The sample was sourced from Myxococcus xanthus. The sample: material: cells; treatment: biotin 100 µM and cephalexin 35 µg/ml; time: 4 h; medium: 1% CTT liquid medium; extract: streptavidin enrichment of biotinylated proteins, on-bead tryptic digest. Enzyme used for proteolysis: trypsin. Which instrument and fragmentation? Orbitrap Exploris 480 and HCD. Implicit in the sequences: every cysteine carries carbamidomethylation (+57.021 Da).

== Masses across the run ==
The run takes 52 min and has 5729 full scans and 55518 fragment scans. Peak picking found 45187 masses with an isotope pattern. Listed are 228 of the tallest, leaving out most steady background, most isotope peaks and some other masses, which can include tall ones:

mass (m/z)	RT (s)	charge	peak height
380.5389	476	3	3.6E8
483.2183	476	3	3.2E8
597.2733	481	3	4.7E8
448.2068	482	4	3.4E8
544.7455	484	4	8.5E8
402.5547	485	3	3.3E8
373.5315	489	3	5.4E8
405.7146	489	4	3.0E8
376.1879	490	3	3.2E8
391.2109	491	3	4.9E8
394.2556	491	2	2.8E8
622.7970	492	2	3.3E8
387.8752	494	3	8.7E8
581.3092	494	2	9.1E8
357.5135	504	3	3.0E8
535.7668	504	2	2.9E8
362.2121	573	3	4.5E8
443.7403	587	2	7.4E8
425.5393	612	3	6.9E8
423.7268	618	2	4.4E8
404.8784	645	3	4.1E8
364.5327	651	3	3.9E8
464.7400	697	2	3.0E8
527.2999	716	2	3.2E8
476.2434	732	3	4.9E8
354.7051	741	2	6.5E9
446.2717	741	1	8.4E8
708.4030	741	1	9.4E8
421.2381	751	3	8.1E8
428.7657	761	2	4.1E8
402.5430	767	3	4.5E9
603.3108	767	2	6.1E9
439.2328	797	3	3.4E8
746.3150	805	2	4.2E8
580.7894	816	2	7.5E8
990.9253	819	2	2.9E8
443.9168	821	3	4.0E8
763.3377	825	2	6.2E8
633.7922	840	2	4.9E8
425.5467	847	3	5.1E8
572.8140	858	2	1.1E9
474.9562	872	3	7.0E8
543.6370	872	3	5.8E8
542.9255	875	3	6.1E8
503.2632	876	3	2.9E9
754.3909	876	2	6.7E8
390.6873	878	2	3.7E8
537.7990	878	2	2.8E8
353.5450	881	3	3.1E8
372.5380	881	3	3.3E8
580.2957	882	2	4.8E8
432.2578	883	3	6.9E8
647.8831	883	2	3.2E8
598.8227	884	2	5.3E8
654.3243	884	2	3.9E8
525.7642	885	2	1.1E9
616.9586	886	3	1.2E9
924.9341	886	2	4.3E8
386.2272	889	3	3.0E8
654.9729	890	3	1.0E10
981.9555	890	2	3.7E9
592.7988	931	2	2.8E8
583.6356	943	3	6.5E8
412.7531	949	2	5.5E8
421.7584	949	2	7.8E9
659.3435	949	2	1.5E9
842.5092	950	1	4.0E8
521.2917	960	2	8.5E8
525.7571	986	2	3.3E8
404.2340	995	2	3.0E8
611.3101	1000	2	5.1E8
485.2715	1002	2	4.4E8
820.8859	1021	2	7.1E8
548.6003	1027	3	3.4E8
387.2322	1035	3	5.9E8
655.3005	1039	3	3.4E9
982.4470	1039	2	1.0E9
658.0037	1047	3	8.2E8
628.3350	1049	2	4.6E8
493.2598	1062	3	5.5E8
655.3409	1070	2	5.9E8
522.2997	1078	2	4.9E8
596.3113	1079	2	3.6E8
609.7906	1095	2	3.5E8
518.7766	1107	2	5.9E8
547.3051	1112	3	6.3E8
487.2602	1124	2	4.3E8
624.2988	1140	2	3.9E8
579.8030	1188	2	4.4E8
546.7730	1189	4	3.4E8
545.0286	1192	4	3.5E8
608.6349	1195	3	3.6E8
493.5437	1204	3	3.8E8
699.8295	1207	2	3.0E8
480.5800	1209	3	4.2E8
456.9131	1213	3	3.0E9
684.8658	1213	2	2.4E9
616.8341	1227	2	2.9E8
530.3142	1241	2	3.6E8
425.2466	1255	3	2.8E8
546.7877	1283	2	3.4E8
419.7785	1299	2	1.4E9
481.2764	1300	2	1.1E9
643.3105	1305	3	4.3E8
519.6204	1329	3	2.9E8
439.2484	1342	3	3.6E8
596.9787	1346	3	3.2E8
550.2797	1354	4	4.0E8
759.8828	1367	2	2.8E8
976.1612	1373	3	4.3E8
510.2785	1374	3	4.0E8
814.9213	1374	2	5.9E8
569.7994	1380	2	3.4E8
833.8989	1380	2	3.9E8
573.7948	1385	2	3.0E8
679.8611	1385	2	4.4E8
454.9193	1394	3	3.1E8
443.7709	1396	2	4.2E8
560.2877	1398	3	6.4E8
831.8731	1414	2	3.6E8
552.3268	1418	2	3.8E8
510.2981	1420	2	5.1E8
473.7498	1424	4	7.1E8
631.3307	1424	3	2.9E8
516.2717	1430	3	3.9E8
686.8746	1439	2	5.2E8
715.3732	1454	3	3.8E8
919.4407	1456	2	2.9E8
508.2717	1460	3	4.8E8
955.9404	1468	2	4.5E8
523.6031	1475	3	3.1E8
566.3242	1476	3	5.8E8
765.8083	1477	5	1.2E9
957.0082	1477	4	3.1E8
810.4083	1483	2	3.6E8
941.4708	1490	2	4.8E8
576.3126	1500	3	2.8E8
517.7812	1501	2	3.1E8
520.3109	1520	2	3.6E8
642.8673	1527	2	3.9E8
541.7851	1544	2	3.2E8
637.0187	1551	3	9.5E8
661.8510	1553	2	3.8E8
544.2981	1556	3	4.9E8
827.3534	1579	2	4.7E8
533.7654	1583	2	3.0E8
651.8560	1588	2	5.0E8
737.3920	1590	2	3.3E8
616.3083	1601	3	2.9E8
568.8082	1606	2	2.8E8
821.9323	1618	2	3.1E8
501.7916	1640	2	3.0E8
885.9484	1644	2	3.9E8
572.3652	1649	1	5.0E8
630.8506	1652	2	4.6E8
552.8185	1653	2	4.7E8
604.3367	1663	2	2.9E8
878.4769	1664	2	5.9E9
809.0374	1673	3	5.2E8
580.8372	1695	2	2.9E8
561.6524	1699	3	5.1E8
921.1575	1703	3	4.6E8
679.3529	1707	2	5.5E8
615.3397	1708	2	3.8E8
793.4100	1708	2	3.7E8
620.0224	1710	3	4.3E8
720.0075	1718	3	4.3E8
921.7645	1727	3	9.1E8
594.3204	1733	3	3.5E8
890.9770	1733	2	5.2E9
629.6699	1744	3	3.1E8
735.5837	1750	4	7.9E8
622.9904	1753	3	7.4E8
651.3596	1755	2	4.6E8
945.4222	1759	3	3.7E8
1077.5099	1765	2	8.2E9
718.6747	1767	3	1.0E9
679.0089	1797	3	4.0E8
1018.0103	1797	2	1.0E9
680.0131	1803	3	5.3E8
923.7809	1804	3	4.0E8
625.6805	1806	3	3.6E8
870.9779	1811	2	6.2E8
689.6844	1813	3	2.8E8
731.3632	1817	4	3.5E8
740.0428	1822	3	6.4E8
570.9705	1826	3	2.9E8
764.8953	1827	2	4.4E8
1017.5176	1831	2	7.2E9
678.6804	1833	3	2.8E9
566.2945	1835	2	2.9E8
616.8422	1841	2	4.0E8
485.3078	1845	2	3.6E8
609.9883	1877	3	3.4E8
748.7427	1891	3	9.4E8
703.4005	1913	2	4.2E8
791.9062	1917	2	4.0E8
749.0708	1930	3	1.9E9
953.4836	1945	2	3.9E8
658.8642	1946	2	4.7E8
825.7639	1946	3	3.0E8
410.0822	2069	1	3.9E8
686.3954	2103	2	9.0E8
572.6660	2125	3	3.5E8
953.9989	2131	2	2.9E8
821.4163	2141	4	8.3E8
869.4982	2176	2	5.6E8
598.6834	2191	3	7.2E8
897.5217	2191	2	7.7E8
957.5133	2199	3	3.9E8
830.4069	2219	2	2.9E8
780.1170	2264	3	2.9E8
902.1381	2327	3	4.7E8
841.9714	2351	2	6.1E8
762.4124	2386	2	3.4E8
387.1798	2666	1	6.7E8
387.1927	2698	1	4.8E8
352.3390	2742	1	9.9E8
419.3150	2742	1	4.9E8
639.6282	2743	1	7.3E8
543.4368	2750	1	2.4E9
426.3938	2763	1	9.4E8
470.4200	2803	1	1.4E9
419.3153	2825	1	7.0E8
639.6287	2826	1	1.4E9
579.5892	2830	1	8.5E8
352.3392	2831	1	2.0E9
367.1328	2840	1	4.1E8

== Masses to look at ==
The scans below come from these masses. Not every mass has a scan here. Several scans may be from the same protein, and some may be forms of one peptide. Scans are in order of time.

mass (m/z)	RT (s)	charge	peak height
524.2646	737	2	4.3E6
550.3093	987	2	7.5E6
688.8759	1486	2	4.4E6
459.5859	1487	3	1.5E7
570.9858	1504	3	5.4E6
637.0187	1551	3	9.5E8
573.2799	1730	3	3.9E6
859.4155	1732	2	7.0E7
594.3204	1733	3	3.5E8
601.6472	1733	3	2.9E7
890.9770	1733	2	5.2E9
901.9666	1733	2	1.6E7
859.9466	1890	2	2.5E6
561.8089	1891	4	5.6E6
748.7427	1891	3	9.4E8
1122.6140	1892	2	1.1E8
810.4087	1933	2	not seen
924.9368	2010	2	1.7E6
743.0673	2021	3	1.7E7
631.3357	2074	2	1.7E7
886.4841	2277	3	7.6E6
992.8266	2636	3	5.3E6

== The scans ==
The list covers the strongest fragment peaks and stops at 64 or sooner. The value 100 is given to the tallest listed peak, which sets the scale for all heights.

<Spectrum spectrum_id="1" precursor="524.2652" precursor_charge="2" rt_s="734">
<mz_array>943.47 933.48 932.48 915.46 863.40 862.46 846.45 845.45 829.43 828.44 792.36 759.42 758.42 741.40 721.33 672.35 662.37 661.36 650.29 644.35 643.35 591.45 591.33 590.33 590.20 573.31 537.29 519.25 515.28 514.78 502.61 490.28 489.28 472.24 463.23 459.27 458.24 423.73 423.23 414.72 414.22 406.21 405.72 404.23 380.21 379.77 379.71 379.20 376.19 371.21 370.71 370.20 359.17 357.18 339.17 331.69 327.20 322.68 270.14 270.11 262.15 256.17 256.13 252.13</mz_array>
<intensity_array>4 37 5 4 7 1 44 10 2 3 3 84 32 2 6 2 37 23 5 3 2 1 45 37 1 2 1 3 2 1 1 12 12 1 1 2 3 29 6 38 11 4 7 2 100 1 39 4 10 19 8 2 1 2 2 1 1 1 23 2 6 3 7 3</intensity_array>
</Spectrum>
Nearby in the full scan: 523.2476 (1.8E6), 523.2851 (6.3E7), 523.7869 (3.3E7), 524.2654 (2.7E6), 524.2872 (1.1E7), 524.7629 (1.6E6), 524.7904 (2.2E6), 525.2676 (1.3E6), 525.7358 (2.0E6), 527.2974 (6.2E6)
Possible identities:
1. LAAAAMDATGR, probable, 90%
Protein: ATP synthase subunit c (atpE, Q1DF99)
Identified fragments:
m/z 404.23: y4+
m/z 519.25: y5+
m/z 650.29: y6+
m/z 721.33: y7+
m/z 792.36: y8+
m/z 863.40: y9+
m/z 256.17: b3+
m/z 327.20: b4+
Probably mixed in: LSSPATLNSR (2+, m/z 523.28): y2+ 262.15, y3+ 376.19, y4+ 489.28, y5+ 590.33, y6+ 661.36, y7+ 758.42, y8+ 845.45, y9+ 932.48

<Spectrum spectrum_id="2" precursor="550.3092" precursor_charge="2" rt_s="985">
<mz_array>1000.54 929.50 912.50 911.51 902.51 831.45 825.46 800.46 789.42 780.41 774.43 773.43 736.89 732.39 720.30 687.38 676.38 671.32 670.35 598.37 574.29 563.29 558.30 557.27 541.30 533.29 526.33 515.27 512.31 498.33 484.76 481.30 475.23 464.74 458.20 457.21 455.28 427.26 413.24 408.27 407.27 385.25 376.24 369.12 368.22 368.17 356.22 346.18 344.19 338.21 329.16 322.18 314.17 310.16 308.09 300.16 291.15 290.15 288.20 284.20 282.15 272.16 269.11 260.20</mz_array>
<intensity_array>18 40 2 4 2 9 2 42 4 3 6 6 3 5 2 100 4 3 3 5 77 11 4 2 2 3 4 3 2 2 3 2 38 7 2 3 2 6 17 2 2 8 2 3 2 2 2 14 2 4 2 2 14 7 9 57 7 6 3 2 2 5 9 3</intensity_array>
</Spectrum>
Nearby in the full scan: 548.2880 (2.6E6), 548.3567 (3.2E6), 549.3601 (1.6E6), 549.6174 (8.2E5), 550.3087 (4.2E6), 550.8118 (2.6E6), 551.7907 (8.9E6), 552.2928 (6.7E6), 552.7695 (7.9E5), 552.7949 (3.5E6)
Possible identities:
1. VAEILVENGR, confident, 99%
Protein: Biotin carboxyl carrier protein of acetyl-CoA carboxylase (accB, Q1D0B8)
Identified fragments:
m/z 346.18: y3+
m/z 475.23: y4+
m/z 574.29: y5+
m/z 687.38: y6+
m/z 344.19: y6++
m/z 800.46: y7+
m/z 929.50: y8+
m/z 1000.54: y9+
m/z 300.16: b3+
m/z 413.24: b4+
m/z 526.33: b5+
m/z 329.16: y3-NH3+
m/z 457.21: y4-H2O+
m/z 458.20: y4-NH3+
m/z 557.27: y5-NH3+
m/z 670.35: y6-NH3+
m/z 282.15: b3-H2O+
m/z 272.16: a3+
m/z 385.25: a4+
m/z 498.33: a5+
m/z 314.17: int(AEI)
m/z 338.21: int(EIL-H2O)
m/z 356.22: int(EIL)
m/z 427.26: int(AEIL)
m/z 455.28: int(EILV)

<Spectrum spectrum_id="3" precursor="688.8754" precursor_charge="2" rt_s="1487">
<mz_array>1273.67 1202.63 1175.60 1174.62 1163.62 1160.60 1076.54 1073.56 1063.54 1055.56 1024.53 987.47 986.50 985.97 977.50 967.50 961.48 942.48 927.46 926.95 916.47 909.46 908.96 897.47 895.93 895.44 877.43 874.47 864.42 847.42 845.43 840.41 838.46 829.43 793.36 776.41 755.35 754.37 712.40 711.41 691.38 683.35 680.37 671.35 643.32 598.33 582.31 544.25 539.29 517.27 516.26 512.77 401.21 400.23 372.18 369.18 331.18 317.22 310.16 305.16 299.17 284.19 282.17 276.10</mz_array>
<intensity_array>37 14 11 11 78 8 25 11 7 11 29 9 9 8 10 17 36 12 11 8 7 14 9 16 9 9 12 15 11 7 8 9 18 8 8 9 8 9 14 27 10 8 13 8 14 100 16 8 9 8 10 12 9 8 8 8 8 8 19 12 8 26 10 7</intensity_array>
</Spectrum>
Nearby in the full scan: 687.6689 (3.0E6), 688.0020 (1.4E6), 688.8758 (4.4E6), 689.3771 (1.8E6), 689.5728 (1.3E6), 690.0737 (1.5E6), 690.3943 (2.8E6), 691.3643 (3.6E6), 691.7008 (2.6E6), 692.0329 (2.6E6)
Possible identities:
1. GRPVEFGQALFR, confident, 99%
Protein: Biotin carboxyl carrier protein of acetyl-CoA carboxylase (accB, Q1D0B8)
Identified fragments:
m/z 691.38: y6+
m/z 838.46: y7+
m/z 967.50: y8+
m/z 1163.62: y10+
m/z 582.31: y10++
m/z 539.29: b5+
m/z 942.48: b9+
m/z 1055.56: b10+
m/z 1202.63: b11+
m/z 305.16: y2-NH3+
m/z 680.37: prec-NH3++

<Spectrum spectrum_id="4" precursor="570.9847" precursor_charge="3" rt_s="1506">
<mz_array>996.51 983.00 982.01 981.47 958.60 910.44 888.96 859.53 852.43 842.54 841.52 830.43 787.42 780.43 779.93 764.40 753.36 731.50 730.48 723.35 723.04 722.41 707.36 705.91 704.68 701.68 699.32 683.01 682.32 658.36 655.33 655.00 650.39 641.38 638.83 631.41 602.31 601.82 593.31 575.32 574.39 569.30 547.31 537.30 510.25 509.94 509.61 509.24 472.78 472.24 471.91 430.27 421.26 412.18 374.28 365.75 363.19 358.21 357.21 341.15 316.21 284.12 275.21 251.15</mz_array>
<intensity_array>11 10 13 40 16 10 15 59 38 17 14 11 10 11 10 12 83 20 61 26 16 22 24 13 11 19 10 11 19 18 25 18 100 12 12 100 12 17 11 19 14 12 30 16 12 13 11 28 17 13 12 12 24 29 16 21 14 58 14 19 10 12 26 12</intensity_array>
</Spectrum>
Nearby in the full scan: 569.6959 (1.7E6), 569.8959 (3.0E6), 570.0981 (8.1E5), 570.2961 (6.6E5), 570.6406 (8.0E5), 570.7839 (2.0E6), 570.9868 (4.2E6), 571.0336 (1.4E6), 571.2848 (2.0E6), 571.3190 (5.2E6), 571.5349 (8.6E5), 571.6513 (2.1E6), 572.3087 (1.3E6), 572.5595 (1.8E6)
Possible identities:
1. APDQPPFVEVGSIVKK, confident, 98%
Protein: Biotin carboxyl carrier protein of acetyl-CoA carboxylase (accB, Q1D0B8)
Identified fragments:
m/z 275.21: y2+
m/z 374.28: y3+
m/z 574.39: y5+
m/z 631.41: y6+
m/z 316.21: y6++
m/z 730.48: y7+
m/z 365.75: y7++
m/z 859.53: y8+
m/z 430.27: y8++
m/z 958.60: y9+
m/z 650.39: y12++
m/z 547.31: y15+++
m/z 284.12: b3+
m/z 412.18: b4+
m/z 509.24: b5+
m/z 753.36: b7+
m/z 852.43: b8+
m/z 981.47: b9+
m/z 841.52: y8-H2O+
m/z 421.26: y8-H2O++
m/z 641.38: y12-H2O++
m/z 705.91: y13-NH3++
m/z 341.15: int(PDQ)
m/z 357.21: int(VGSI)
m/z 682.32: int(PDQPPF)

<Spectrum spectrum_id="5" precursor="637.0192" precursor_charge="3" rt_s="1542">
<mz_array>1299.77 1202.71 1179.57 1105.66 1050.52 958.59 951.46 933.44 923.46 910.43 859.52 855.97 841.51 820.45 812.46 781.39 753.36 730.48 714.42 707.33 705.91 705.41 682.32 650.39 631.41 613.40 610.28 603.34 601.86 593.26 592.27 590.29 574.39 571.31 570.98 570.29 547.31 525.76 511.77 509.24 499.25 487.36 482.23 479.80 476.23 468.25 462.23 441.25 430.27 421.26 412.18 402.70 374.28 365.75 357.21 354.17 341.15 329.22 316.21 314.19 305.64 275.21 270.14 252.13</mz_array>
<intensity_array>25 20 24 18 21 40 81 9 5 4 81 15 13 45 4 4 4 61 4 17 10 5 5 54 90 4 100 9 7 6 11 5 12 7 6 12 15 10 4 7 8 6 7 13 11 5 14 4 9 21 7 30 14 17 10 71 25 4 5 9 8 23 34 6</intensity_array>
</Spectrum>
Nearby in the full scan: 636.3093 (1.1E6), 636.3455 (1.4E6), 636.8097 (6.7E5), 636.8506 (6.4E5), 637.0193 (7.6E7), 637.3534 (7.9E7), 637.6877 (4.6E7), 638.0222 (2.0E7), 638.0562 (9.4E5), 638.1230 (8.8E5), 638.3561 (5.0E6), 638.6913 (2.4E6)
Possible identities:
1. PTAPDQPPFVEVGSIVKK, unlikely, 35%
2. TPAPDQPPFVEVGSIVKK, unlikely, 35%
These differ by one swap of neighbours.
Identified fragments (top candidate):
m/z 275.21: y2+
m/z 374.28: y3+
m/z 487.36: y4+
m/z 574.39: y5+
m/z 631.41: y6+
m/z 316.21: y6++
m/z 730.48: y7+
m/z 365.75: y7++
m/z 859.52: y8+
m/z 430.27: y8++
m/z 958.59: y9+
m/z 479.80: y9++
m/z 1105.66: y10+
m/z 1202.71: y11+
m/z 601.86: y11++
m/z 1299.77: y12+
m/z 650.39: y12++
m/z 714.42: y13++
m/z 820.45: y15++
m/z 547.31: y15+++
m/z 855.97: y16++
m/z 570.98: y16+++
m/z 270.14: b3+
m/z 482.23: b5+
m/z 610.28: b6+
m/z 707.33: b7+
m/z 951.46: b9+
m/z 1050.52: b10+
m/z 1179.57: b11+
m/z 613.40: y6-H2O+
m/z 841.51: y8-H2O+
m/z 421.26: y8-H2O++
m/z 705.41: y13-H2O++
m/z 705.91: y13-NH3++
m/z 252.13: b3-H2O+
m/z 592.27: b6-H2O+
m/z 933.44: b9-H2O+
m/z 923.46: a9+
m/z 341.15: int(PDQ)
m/z 357.21: int(VGSI)
m/z 412.18: int(APDQ)
m/z 441.25: int(PPFV)
m/z 570.29: int(PPFVE)
m/z 682.32: int(PDQPPF)

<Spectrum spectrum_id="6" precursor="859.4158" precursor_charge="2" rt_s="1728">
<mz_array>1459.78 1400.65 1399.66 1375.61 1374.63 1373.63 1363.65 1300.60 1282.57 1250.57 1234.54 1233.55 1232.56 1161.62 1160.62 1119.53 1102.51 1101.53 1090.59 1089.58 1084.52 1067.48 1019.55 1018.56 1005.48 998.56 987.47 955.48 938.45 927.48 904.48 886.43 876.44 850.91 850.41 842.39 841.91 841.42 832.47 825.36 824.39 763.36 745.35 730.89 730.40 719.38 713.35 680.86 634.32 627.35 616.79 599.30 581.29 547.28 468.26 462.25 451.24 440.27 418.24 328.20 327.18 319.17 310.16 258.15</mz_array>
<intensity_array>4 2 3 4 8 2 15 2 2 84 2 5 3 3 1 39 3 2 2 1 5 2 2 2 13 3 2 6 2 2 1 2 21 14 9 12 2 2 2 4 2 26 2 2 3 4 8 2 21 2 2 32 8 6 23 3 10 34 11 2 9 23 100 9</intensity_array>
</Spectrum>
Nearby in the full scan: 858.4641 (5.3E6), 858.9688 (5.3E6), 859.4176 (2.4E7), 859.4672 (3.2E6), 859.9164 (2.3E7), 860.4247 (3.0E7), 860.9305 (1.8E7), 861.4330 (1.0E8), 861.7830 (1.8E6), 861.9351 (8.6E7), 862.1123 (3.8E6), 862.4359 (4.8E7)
Possible identities:
1. K[Biotin]LMNEIESEVSGR, probable, 90%
Protein: Biotin carboxyl carrier protein of acetyl-CoA carboxylase (accB, Q1D0B8)
Identified fragments:
m/z 319.17: y3+
m/z 418.24: y4+
m/z 547.28: y5+
m/z 634.32: y6+
m/z 763.36: y7+
m/z 876.44: y8+
m/z 1005.48: y9+
m/z 1119.53: y10+
m/z 1250.57: y11+
m/z 1363.65: y12+
m/z 468.26: b2+
m/z 599.30: b3+
m/z 713.35: b4+
m/z 842.39: b5+
m/z 955.48: b6+
m/z 1084.52: b7+
m/z 1300.60: b9+
m/z 1399.66: b10+
m/z 745.35: y7-H2O+
m/z 987.47: y9-H2O+
m/z 1102.51: y10-NH3+
m/z 1232.56: y11-H2O+
m/z 1233.55: y11-NH3+
m/z 451.24: b2-NH3+
m/z 581.29: b3-H2O+
m/z 825.36: b5-NH3+
m/z 938.45: b6-NH3+
m/z 1067.48: b7-NH3+
m/z 1282.57: b9-H2O+
m/z 327.18: a1+
m/z 440.27: a2+
m/z 927.48: a6+
m/z 850.41: prec-H2O++
m/z 850.91: prec-NH3++

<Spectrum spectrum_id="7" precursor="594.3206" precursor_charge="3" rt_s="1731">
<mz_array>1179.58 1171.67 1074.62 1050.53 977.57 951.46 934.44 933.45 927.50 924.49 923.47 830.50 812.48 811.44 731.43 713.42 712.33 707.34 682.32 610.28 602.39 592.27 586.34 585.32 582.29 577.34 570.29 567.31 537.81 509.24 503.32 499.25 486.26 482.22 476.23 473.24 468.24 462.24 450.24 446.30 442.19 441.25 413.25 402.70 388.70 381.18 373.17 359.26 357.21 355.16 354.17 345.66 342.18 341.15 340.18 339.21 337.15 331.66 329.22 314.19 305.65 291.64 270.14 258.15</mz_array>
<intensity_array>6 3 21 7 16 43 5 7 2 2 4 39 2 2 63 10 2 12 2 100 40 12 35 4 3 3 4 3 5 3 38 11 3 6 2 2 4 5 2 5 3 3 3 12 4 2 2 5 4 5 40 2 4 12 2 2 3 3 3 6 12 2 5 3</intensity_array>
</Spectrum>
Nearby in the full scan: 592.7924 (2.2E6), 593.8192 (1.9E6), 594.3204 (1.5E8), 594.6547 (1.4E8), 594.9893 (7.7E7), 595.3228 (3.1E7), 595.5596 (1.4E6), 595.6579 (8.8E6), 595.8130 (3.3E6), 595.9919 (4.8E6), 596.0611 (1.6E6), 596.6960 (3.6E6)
Possible identities:
1. TPAPDQPPFVEVGSIVK, probable, 95%
Protein: Biotin carboxyl carrier protein of acetyl-CoA carboxylase (accB, Q1D0B8)
Identified fragments:
m/z 359.26: y3+
m/z 446.30: y4+
m/z 503.32: y5+
m/z 602.39: y6+
m/z 731.43: y7+
m/z 830.50: y8+
m/z 977.57: y9+
m/z 1074.62: y10+
m/z 537.81: y10++
m/z 1171.67: y11+
m/z 586.34: y11++
m/z 270.14: b3+
m/z 482.22: b5+
m/z 610.28: b6+
m/z 707.34: b7+
m/z 951.46: b9+
m/z 1050.53: b10+
m/z 1179.58: b11+
m/z 713.42: y7-H2O+
m/z 357.21: y7-H2O++
m/z 577.34: y11-H2O++
m/z 592.27: b6-H2O+
m/z 933.45: b9-H2O+
m/z 934.44: b9-NH3+
m/z 582.29: a6+
m/z 923.47: a9+
m/z 258.15: int(GSI)
m/z 341.15: int(PDQ)
m/z 342.18: int(PPF)
m/z 373.17: int(EVGS)
m/z 381.18: int(PAPD)
m/z 441.25: int(PPFV)
m/z 473.24: int(PFVE)
m/z 509.24: int(PAPDQ)
m/z 570.29: int(PPFVE)
m/z 682.32: int(PDQPPF)

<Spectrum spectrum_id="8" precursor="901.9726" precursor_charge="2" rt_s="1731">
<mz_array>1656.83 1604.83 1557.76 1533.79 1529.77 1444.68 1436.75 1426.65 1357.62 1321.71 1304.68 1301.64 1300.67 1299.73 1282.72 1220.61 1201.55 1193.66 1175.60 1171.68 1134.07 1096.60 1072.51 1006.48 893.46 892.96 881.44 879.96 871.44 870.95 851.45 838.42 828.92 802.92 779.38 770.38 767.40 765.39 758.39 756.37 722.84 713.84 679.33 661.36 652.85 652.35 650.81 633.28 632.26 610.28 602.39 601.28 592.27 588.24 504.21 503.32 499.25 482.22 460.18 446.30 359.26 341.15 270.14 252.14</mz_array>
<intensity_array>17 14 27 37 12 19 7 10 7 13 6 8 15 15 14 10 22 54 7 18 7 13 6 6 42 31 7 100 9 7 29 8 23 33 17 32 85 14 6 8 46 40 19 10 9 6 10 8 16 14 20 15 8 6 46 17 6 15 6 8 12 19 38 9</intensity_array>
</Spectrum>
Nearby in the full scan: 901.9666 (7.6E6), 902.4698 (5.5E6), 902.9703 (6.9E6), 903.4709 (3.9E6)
Relative to scan 7, the neutral mass is about 21.99 Da heavier. Shared peaks include that scan's b3+, b5+, b6+, y3+, y4+, y5+ and y6+. Moved by the same mass: scan 7's b11+ to 1201.55, y10+ to 1096.60, y11+ to 1193.66.
Possible identities:
1. TPAPDQPPFVEVGSIVK and a sodium ion in place of a proton (+21.982 Da), position not fixed by the fragments, probable, 90%
Protein: Biotin carboxyl carrier protein of acetyl-CoA carboxylase (accB, Q1D0B8)
Identified fragments:
m/z 359.26: y3+
m/z 446.30: y4+
m/z 503.32: y5+
m/z 602.39: y6+
m/z 1096.60: y10+
m/z 1193.66: y11+
m/z 1321.71: y12+
m/z 661.36: y12++
m/z 1436.75: y13+
m/z 1533.79: y14+
m/z 767.40: y14++
m/z 1604.83: y15+
m/z 802.92: y15++
m/z 851.45: y16++
m/z 270.14: b3+
m/z 482.22: b5+
m/z 610.28: b6+
m/z 1201.55: b11+
m/z 1444.68: b14+
m/z 1557.76: b15+
m/z 1656.83: b16+
m/z 1304.68: y12-NH3+
m/z 652.35: y12-H2O++
m/z 652.85: y12-NH3++
m/z 252.14: b3-H2O+
m/z 592.27: b6-H2O+
m/z 1426.65: b14-H2O+
m/z 1529.77: a15+
m/z 892.96: prec-H2O++
m/z 893.46: prec-NH3++
m/z 341.15: int(PDQ)

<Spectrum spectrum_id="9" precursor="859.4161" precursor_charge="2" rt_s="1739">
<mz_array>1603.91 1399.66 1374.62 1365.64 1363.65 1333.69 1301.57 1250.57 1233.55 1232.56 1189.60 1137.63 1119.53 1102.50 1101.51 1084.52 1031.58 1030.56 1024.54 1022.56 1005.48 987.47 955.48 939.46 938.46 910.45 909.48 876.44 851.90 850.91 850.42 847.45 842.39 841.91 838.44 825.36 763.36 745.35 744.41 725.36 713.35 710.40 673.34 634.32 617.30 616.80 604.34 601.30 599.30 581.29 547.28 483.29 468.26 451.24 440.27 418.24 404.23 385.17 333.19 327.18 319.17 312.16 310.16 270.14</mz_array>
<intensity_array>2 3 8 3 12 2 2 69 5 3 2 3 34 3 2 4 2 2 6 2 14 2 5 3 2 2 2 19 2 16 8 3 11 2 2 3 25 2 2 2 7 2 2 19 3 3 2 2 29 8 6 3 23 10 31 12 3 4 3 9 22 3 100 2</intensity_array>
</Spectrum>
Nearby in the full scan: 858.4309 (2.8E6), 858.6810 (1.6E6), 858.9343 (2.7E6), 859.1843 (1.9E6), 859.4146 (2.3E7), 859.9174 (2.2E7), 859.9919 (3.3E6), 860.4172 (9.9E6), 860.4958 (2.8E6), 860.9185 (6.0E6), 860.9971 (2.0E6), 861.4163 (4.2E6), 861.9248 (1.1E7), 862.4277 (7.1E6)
The same precursor as scan 6 and at about the same time. The peaks in common include scan 6's y5+, y6+, y7+, y8+, y9+, y10+, y11+ and y12+.
Possible identities:
1. K[Biotin]LMNEIESEVSGR, probable, 90%
Protein: Biotin carboxyl carrier protein of acetyl-CoA carboxylase (accB, Q1D0B8)
Identified fragments:
m/z 319.17: y3+
m/z 418.24: y4+
m/z 547.28: y5+
m/z 634.32: y6+
m/z 763.36: y7+
m/z 876.44: y8+
m/z 1005.48: y9+
m/z 1119.53: y10+
m/z 1250.57: y11+
m/z 1363.65: y12+
m/z 468.26: b2+
m/z 599.30: b3+
m/z 713.35: b4+
m/z 842.39: b5+
m/z 955.48: b6+
m/z 1084.52: b7+
m/z 1399.66: b10+
m/z 745.35: y7-H2O+
m/z 987.47: y9-H2O+
m/z 1101.51: y10-H2O+
m/z 1102.50: y10-NH3+
m/z 1232.56: y11-H2O+
m/z 1233.55: y11-NH3+
m/z 451.24: b2-NH3+
m/z 581.29: b3-H2O+
m/z 825.36: b5-NH3+
m/z 327.18: a1+
m/z 440.27: a2+
m/z 850.42: prec-H2O++
m/z 850.91: prec-NH3++

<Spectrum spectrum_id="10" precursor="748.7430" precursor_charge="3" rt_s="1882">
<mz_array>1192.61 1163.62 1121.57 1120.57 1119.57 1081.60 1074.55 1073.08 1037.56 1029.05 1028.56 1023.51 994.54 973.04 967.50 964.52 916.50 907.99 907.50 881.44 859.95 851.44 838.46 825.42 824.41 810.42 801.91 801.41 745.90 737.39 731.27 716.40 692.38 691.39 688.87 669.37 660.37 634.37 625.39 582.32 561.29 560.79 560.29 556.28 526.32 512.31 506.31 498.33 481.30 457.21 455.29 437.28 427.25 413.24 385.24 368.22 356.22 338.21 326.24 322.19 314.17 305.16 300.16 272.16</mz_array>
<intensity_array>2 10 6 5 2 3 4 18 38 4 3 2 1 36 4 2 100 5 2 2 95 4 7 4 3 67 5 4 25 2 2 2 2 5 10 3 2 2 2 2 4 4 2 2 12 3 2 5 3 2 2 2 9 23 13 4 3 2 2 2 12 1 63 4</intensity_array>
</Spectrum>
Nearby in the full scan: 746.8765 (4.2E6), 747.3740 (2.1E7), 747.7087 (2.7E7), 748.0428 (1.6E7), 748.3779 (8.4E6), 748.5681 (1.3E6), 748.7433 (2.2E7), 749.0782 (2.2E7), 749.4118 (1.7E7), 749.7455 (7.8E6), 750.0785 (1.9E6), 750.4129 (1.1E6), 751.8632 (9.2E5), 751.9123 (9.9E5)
Against scan 3, the neutral mass is about 867.47 Da heavier. Shared peaks include that scan's y6+, y7+, y8+, y10+ and y10++.
Possible identities:
1. VAEILVENGRPVEFGQALFR, confident, 99%
Protein: Biotin carboxyl carrier protein of acetyl-CoA carboxylase (accB, Q1D0B8)
Identified fragments:
m/z 322.19: y2+
m/z 506.31: y4+
m/z 634.37: y5+
m/z 691.39: y6+
m/z 838.46: y7+
m/z 967.50: y8+
m/z 1163.62: y10+
m/z 582.32: y10++
m/z 660.37: y11++
m/z 688.87: y12++
m/z 745.90: y13++
m/z 810.42: y14++
m/z 859.95: y15++
m/z 916.50: y16++
m/z 973.04: y17++
m/z 1037.56: y18++
m/z 1073.08: y19++
m/z 300.16: b3+
m/z 413.24: b4+
m/z 526.32: b5+
m/z 625.39: b6+
m/z 1081.60: b10+
m/z 305.16: y2-NH3+
m/z 737.39: y13-NH3++
m/z 801.41: y14-H2O++
m/z 801.91: y14-NH3++
m/z 907.99: y16-NH3++
m/z 964.52: y17-NH3++
m/z 1028.56: y18-H2O++
m/z 1029.05: y18-NH3++
m/z 272.16: a3+
m/z 385.24: a4+
m/z 498.33: a5+
m/z 314.17: int(AEI)
m/z 326.24: int(ILV)
m/z 338.21: int(EIL-H2O)
m/z 356.22: int(EIL)
m/z 427.25: int(AEIL)
m/z 455.29: int(EILV)
m/z 457.21: int(ENGR)

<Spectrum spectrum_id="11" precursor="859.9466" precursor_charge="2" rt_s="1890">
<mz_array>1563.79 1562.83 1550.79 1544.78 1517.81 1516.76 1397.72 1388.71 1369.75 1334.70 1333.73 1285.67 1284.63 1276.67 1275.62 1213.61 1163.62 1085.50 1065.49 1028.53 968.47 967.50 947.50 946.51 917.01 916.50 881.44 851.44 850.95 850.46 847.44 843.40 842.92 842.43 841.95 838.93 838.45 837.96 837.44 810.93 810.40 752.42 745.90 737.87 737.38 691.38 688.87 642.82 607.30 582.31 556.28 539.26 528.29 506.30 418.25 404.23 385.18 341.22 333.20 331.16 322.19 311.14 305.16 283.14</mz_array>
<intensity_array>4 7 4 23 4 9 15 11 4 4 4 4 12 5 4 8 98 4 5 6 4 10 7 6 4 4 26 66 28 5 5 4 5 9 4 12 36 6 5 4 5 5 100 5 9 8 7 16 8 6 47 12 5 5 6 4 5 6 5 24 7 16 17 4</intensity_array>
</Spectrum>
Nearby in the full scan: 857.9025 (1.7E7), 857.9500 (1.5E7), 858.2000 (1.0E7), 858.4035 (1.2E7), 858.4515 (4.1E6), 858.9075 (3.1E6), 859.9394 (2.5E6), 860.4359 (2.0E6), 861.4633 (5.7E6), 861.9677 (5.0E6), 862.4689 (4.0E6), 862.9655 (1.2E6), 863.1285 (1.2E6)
Against scan 3, this peptide measures about 342.14 Da heavier. Recurring here: scan 3's y6+, y7+, y8+, y10+ and y10++. Shifted by that mass: scan 3's b5+ to 881.44 (b8+ here), b9+ to 1284.63 (b12+ here), b10+ to 1397.72 (b13+ here), b11+ to 1544.78 (b14+ here).
Possible identities:
1. VENGRPVEFGQALFR, probable, 90%
Protein: Biotin carboxyl carrier protein of acetyl-CoA carboxylase (accB, Q1D0B8)
Identified fragments:
m/z 322.19: y2+
m/z 506.30: y4+
m/z 691.38: y6+
m/z 838.45: y7+
m/z 967.50: y8+
m/z 1163.62: y10+
m/z 582.31: y10++
m/z 688.87: y12++
m/z 745.90: y13++
m/z 556.28: b5+
m/z 752.42: b7+
m/z 881.44: b8+
m/z 1028.53: b9+
m/z 1213.61: b11+
m/z 607.30: b11++
m/z 1284.63: b12+
m/z 642.82: b12++
m/z 1397.72: b13+
m/z 1544.78: b14+
m/z 305.16: y2-NH3+
m/z 418.25: y3-NH3+
m/z 737.38: y13-NH3++
m/z 539.26: b5-NH3+
m/z 528.29: a5+
m/z 850.95: prec-H2O++
m/z 851.44: prec-NH3++

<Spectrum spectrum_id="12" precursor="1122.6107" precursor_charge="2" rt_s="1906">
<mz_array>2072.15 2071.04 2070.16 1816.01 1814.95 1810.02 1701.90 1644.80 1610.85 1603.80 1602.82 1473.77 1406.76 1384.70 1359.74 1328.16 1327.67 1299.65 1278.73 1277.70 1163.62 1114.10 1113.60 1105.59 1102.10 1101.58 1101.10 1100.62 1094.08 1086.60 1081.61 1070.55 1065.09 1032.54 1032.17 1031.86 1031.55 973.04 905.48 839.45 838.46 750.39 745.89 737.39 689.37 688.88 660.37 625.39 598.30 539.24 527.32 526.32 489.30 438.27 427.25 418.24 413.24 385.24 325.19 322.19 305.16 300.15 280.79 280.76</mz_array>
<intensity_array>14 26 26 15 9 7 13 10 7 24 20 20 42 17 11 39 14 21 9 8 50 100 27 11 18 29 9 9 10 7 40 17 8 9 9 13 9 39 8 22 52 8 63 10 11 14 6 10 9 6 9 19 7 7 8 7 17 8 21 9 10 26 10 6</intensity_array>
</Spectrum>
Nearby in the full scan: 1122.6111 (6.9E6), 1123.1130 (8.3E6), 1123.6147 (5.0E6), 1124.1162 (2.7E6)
The same neutral mass as scan 10, at another charge and at about the same time. Recurring here: scan 10's b10+, y2+, y7+, y10+, y11++, y12++, y13++ and y17++.
Possible identities:
1. VAEILVENGRPVEFGQALFR, confident, 99%
Protein: Biotin carboxyl carrier protein of acetyl-CoA carboxylase (accB, Q1D0B8)
Identified fragments:
m/z 322.19: y2+
m/z 838.46: y7+
m/z 1163.62: y10+
m/z 660.37: y11++
m/z 688.88: y12++
m/z 745.89: y13++
m/z 973.04: y17++
m/z 300.15: b3+
m/z 413.24: b4+
m/z 526.32: b5+
m/z 625.39: b6+
m/z 1081.61: b10+
m/z 1277.70: b12+
m/z 1406.76: b13+
m/z 1610.85: b15+
m/z 905.48: b17++
m/z 305.16: y2-NH3+
m/z 418.24: y3-NH3+
m/z 1359.74: y12-NH3+
m/z 1473.77: y13-NH3+
m/z 737.39: y13-NH3++
m/z 1602.82: y14-NH3+
m/z 1701.90: y15-NH3+
m/z 1814.95: y16-NH3+
m/z 385.24: a4+
m/z 1113.60: prec-H2O++
m/z 1114.10: prec-NH3++
m/z 427.25: int(AEIL)

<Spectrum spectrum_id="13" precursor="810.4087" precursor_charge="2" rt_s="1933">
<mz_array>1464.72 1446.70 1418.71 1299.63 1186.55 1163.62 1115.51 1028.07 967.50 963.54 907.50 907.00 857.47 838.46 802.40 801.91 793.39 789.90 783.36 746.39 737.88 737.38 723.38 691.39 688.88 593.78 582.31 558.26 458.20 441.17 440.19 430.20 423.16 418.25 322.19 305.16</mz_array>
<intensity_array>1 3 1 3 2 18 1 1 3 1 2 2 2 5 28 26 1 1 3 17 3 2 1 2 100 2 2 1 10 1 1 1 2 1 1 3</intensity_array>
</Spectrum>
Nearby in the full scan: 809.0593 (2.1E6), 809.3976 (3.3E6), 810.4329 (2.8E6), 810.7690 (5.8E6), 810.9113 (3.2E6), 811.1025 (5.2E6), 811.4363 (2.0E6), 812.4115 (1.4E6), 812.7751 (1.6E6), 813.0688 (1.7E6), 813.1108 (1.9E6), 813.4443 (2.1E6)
Relative to scan 11, the neutral mass is about 99.08 Da lighter. Recurring here: that scan's y2+, y6+, y7+, y8+, y10+, y10++ and y12++.
Possible identities:
1. ENGRPVEFGQALFR, probable, 85%
Protein: Biotin carboxyl carrier protein of acetyl-CoA carboxylase (accB, Q1D0B8)
Identified fragments:
m/z 322.19: y2+
m/z 691.39: y6+
m/z 838.46: y7+
m/z 967.50: y8+
m/z 1163.62: y10+
m/z 582.31: y10++
m/z 688.88: y12++
m/z 305.16: y2-NH3+
m/z 418.25: y3-NH3+
m/z 737.38: y13-NH3++
m/z 440.19: b4-NH3+
m/z 801.91: prec-NH3++
m/z 737.88: y13-NH3++ iso1
m/z 802.40: prec-NH3++ iso1

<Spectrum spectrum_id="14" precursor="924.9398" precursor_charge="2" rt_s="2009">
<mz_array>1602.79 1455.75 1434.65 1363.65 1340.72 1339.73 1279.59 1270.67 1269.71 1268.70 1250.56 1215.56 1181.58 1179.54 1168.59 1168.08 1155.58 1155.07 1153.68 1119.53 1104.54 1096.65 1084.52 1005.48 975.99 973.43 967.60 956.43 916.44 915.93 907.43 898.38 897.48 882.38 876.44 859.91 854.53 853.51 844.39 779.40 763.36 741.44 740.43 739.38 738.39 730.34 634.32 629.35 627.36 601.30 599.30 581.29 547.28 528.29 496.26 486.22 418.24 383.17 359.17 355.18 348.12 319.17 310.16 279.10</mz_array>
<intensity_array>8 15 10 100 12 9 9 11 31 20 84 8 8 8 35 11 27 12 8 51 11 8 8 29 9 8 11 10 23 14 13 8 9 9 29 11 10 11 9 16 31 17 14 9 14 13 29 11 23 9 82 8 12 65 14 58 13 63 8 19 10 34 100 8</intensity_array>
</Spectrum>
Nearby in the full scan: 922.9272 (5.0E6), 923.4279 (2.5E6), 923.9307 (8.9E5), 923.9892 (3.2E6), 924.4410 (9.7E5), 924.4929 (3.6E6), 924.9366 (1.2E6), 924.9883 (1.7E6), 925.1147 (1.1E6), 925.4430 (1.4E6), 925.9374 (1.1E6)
Relative to scan 9, this peptide measures about 131.05 Da heavier. Recurring here: scan 9's y5+, y6+, y7+, y8+, y9+, y10+, y11+ and y12+. Moved by the same mass: scan 9's b2+ to 599.30 (b3+ here), b3+ to 730.34 (b4+ here), b4+ to 844.39 (b5+ here), b5+ to 973.43 (b6+ here), b7+ to 1215.56 (b8+ here).
Possible identities:
1. MK[Biotin]LMNEIESEVSGR, probable, 90%
Protein: Biotin carboxyl carrier protein of acetyl-CoA carboxylase (accB, Q1D0B8)
Identified fragments:
m/z 319.17: y3+
m/z 418.24: y4+
m/z 547.28: y5+
m/z 634.32: y6+
m/z 763.36: y7+
m/z 876.44: y8+
m/z 1005.48: y9+
m/z 1119.53: y10+
m/z 1250.56: y11+
m/z 1363.65: y12+
m/z 486.22: b2+
m/z 599.30: b3+
m/z 730.34: b4+
m/z 844.39: b5+
m/z 973.43: b6+
m/z 1215.56: b8+
m/z 581.29: b3-H2O+
m/z 915.93: prec-H2O++
m/z 359.17: int(LMN)
m/z 916.44: prec-H2O++ iso1

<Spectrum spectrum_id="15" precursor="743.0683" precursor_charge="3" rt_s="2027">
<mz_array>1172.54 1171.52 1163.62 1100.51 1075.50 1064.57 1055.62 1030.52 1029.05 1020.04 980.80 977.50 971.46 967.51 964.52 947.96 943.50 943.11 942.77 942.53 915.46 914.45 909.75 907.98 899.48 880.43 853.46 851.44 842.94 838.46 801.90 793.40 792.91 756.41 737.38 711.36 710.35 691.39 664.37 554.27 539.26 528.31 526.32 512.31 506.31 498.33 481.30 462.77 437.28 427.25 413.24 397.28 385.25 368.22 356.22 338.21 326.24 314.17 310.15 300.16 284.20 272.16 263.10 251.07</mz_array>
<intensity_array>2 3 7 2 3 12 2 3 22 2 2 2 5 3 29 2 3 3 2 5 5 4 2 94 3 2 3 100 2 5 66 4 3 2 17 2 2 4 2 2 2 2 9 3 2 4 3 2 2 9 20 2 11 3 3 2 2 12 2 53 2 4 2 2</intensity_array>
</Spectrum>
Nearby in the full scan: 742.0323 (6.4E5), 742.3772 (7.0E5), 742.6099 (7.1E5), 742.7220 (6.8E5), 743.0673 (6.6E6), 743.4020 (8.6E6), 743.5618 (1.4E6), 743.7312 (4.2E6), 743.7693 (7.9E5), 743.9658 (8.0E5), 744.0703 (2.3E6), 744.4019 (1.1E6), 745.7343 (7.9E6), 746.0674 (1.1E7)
Possible identities: unidentified

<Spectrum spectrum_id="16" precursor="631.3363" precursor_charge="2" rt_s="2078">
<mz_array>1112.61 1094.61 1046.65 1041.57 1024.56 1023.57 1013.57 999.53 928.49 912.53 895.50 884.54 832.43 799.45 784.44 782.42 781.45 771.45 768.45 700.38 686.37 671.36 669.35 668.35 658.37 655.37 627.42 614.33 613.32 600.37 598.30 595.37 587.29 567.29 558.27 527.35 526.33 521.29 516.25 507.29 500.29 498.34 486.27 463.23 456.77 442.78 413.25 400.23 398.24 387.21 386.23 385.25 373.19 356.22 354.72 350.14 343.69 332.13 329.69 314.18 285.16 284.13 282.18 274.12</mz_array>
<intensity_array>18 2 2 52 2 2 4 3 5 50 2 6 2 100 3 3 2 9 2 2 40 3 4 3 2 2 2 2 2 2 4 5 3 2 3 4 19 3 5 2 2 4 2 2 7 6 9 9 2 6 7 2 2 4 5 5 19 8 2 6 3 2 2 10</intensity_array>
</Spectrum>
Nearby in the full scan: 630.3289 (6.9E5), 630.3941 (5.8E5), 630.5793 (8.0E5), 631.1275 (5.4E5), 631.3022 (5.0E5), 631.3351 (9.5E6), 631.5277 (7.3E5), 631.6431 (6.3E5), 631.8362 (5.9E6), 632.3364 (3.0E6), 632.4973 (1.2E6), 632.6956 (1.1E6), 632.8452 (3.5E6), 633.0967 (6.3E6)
Possible identities:
1. KGQVLCIIEAM, confident, 99%
Protein: Biotin carboxyl carrier protein of acetyl-CoA carboxylase (accB, Q1D0B8)
Identified fragments:
m/z 350.14: y3+
m/z 463.23: y4+
m/z 413.25: b4+
m/z 526.33: b5+
m/z 686.37: b6+
m/z 343.69: b6++
m/z 799.45: b7+
m/z 400.23: b7++
m/z 912.53: b8+
m/z 456.77: b8++
m/z 1041.57: b9+
m/z 521.29: b9++
m/z 1112.61: b10+
m/z 332.13: y3-H2O+
m/z 668.35: b6-H2O+
m/z 781.45: b7-H2O+
m/z 782.42: b7-NH3+
m/z 1023.57: b9-H2O+
m/z 1024.56: b9-NH3+
m/z 385.25: a4+
m/z 498.34: a5+
m/z 658.37: a6+
m/z 771.45: a7+
m/z 884.54: a8+
m/z 274.12: int(LC)
m/z 285.16: int(GQV)
m/z 356.22: int(IIE)
m/z 373.19: int(VLC)
m/z 387.21: int(LCI)
m/z 398.24: int(GQVL)
m/z 486.27: int(VLCI)
m/z 500.29: int(LCII)
m/z 516.25: int(CIIE)

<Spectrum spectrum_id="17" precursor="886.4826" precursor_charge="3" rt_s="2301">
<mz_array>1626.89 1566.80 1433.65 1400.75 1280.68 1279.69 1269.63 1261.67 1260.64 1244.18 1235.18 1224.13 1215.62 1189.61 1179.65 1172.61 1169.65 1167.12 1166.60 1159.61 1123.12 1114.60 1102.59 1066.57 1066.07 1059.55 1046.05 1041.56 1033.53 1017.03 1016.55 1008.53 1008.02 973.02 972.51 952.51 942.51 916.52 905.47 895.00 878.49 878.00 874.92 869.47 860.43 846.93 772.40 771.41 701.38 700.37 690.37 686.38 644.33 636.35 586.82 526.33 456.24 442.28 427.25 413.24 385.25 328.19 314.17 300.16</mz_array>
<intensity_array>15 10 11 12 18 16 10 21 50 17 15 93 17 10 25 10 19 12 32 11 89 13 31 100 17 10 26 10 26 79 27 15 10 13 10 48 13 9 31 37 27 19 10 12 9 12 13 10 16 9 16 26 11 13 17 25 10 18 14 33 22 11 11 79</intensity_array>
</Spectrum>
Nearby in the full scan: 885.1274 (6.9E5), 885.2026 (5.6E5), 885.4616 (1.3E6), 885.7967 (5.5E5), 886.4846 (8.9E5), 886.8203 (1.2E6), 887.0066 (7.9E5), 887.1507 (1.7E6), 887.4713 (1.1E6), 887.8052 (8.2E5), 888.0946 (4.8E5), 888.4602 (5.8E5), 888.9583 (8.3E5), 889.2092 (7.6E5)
Against scan 10, this peptide measures about 413.22 Da heavier. Shared peaks include scan 10's b3+, b4+ and b5+. Shifted by that mass, divided by the ion's charge: that scan's y13++ to 952.51 (y17++ here), y14++ to 1017.03 (y18++ here), y15++ to 1066.57 (y19++ here), y16++ to 1123.12 (y20++ here), y18++ to 1244.18 (y22++ here).
Possible identities:
1. VAEILVEN[Deamidated]GRPVEFGQALFRIEVA, probable, 90%
Protein: Biotin carboxyl carrier protein of acetyl-CoA carboxylase (accB, Q1D0B8)
Identified fragments:
m/z 690.37: y12++
m/z 895.00: y16++
m/z 952.51: y17++
m/z 1017.03: y18++
m/z 1066.57: y19++
m/z 1123.12: y20++
m/z 1244.18: y22++
m/z 1279.69: y23++
m/z 300.16: b3+
m/z 413.24: b4+
m/z 526.33: b5+
m/z 869.47: b8+
m/z 1179.65: b11+
m/z 1235.18: b22++
m/z 1008.02: y18-H2O++
m/z 1008.53: y18-NH3++
m/z 1114.60: y20-NH3++
m/z 1261.67: b12-NH3+
m/z 385.25: a4+
m/z 314.17: int(AEI)

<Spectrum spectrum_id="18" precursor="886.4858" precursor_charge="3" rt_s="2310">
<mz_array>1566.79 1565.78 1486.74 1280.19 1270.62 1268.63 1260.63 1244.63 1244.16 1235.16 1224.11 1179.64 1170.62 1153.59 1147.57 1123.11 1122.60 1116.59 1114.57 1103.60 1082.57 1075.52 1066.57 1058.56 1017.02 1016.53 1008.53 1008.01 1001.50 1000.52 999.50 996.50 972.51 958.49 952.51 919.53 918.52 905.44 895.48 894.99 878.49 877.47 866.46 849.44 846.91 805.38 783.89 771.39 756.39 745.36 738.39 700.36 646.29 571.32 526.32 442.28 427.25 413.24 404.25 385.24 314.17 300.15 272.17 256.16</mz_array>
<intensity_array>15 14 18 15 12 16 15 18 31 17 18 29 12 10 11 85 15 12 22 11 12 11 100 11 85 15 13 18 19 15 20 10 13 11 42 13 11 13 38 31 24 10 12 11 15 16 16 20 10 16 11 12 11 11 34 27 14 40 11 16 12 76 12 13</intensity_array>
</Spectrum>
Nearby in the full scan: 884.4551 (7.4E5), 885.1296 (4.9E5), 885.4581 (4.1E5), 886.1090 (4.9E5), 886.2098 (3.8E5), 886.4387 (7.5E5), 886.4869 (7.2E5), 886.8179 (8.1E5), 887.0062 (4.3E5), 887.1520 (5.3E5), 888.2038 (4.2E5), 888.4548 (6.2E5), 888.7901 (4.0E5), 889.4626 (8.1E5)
Same precursor as scan 17 and at about the same time. The peaks in common include scan 17's b11+, b22++, y16++, y17++, y18++, y19++, y20++ and y22++.
Possible identities:
1. VAEILVEN[Deamidated]GRPVEFGQALFRIEVA, likely, 75%
Protein: Biotin carboxyl carrier protein of acetyl-CoA carboxylase (accB, Q1D0B8), if the peptide is right
Identified fragments:
m/z 1103.60: y10+
m/z 894.99: y16++
m/z 952.51: y17++
m/z 1017.02: y18++
m/z 1066.57: y19++
m/z 1123.11: y20++
m/z 1244.16: y22++
m/z 300.15: b3+
m/z 413.24: b4+
m/z 526.32: b5+
m/z 1082.57: b10+
m/z 1179.64: b11+
m/z 1170.62: b21++
m/z 1235.16: b22++
m/z 1008.01: y18-H2O++
m/z 1114.57: y20-NH3++
m/z 385.24: a4+
m/z 314.17: int(AEI)
m/z 427.25: int(AEIL)
m/z 895.48: y16++ iso1

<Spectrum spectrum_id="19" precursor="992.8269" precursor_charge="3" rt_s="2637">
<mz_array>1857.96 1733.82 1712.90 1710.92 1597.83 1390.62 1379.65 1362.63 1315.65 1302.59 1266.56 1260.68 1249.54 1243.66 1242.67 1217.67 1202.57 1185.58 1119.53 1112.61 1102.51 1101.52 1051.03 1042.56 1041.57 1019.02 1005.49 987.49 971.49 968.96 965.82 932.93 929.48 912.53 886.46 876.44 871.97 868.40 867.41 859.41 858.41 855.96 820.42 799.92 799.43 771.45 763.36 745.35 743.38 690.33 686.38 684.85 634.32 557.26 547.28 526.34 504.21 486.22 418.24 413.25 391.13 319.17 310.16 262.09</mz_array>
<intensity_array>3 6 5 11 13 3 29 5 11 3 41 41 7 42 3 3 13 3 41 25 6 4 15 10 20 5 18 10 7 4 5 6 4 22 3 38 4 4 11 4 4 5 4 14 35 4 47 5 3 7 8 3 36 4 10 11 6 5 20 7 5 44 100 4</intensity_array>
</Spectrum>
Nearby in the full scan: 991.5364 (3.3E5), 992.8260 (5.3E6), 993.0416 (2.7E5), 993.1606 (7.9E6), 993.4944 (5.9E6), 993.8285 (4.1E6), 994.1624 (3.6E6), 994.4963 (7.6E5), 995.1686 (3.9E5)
Compared with scan 14, the neutral mass is about 1127.59 Da heavier. The peaks in common include scan 14's y3+, y4+, y5+, y6+, y7+, y8+, y9+ and y10+. Moved by the same mass: scan 14's b4+ to 1857.96 (b14+ here).
Possible identities:
1. KGQVLCIIEAMK[Biotin]LM[Oxidation]NEIESEVSGR, probable, 90%
Protein: Biotin carboxyl carrier protein of acetyl-CoA carboxylase (accB, Q1D0B8)
Identified fragments:
m/z 319.17: y3+
m/z 418.24: y4+
m/z 547.28: y5+
m/z 634.32: y6+
m/z 763.36: y7+
m/z 876.44: y8+
m/z 1005.49: y9+
m/z 1119.53: y10+
m/z 1266.56: y11+
m/z 1379.65: y12+
m/z 690.33: y12++
m/z 1733.82: y13+
m/z 867.41: y13++
m/z 932.93: y14++
m/z 413.25: b4+
m/z 526.34: b5+
m/z 912.53: b8+
m/z 1041.57: b9+
m/z 1112.61: b10+
m/z 1243.66: b11+
m/z 1597.83: b12+
m/z 1710.92: b13+
m/z 855.96: b13++
m/z 1857.96: b14+
m/z 929.48: b14++
m/z 1051.03: b16++
m/z 745.35: y7-H2O+
m/z 859.41: y8-NH3+
m/z 1101.52: y10-H2O+
m/z 1102.51: y10-NH3+
m/z 1202.57: y11-CH4SO+
m/z 1249.54: y11-NH3+
m/z 1315.65: y12-CH4SO+
m/z 1362.63: y12-NH3+
m/z 858.41: y13-H2O++
m/z 971.49: prec-CH4SO+++
m/z 262.09: int(M[Oxidation]N)
m/z 391.13: int(M[Oxidation]NE)
m/z 486.22: int(MK[Biotin])
m/z 504.21: int(LM[Oxidation]NE)

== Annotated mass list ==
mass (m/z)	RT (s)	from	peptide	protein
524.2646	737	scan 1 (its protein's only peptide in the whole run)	LAAAAMDATGR	atpE (rests on one peptide)
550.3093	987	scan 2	VAEILVENGR	accB
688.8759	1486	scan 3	GRPVEFGQALFR	accB
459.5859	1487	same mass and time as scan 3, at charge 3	GRPVEFGQALFR	accB
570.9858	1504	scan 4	APDQPPFVEVGSIVKK	accB
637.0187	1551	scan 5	PTAPDQPPFVEVGSIVKK (only a guess)	-
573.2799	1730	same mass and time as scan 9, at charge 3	K[Biotin]LMNEIESEVSGR	accB
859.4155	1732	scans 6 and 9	K[Biotin]LMNEIESEVSGR	accB
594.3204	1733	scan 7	TPAPDQPPFVEVGSIVK	accB
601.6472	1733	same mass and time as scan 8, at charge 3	TPAPDQPPFVEVGSIVK + a sodium ion in place of a proton (+21.982 Da) (site open)	accB
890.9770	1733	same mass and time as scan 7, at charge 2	TPAPDQPPFVEVGSIVK	accB
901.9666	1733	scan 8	TPAPDQPPFVEVGSIVK, carrying a sodium ion in place of a proton (+21.982 Da) at an undetermined site	accB
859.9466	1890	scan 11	VENGRPVEFGQALFR	accB
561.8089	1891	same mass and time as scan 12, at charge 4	VAEILVENGRPVEFGQALFR	accB
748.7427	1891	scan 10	VAEILVENGRPVEFGQALFR	accB
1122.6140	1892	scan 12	VAEILVENGRPVEFGQALFR	accB
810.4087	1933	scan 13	ENGRPVEFGQALFR	accB
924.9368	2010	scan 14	MK[Biotin]LMNEIESEVSGR	accB
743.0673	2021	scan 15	unlabelled	-
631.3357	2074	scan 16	KGQVLCIIEAM	accB
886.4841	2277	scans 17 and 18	VAEILVEN[Deamidated]GRPVEFGQALFRIEVA	accB
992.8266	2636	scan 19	KGQVLCIIEAMK[Biotin]LM[Oxidation]NEIESEVSGR	accB

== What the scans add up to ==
- Scans 2, 3, 4, 6, 7, 8, 9, 10, 11, 12, 13, 14, 16, 17 and 19: 12 peptides of Biotin carboxyl carrier protein of acetyl-CoA carboxylase (accB, Q1D0B8). These scans cover residues 135-199 of its 199 residues. Scan 18 may belong here too.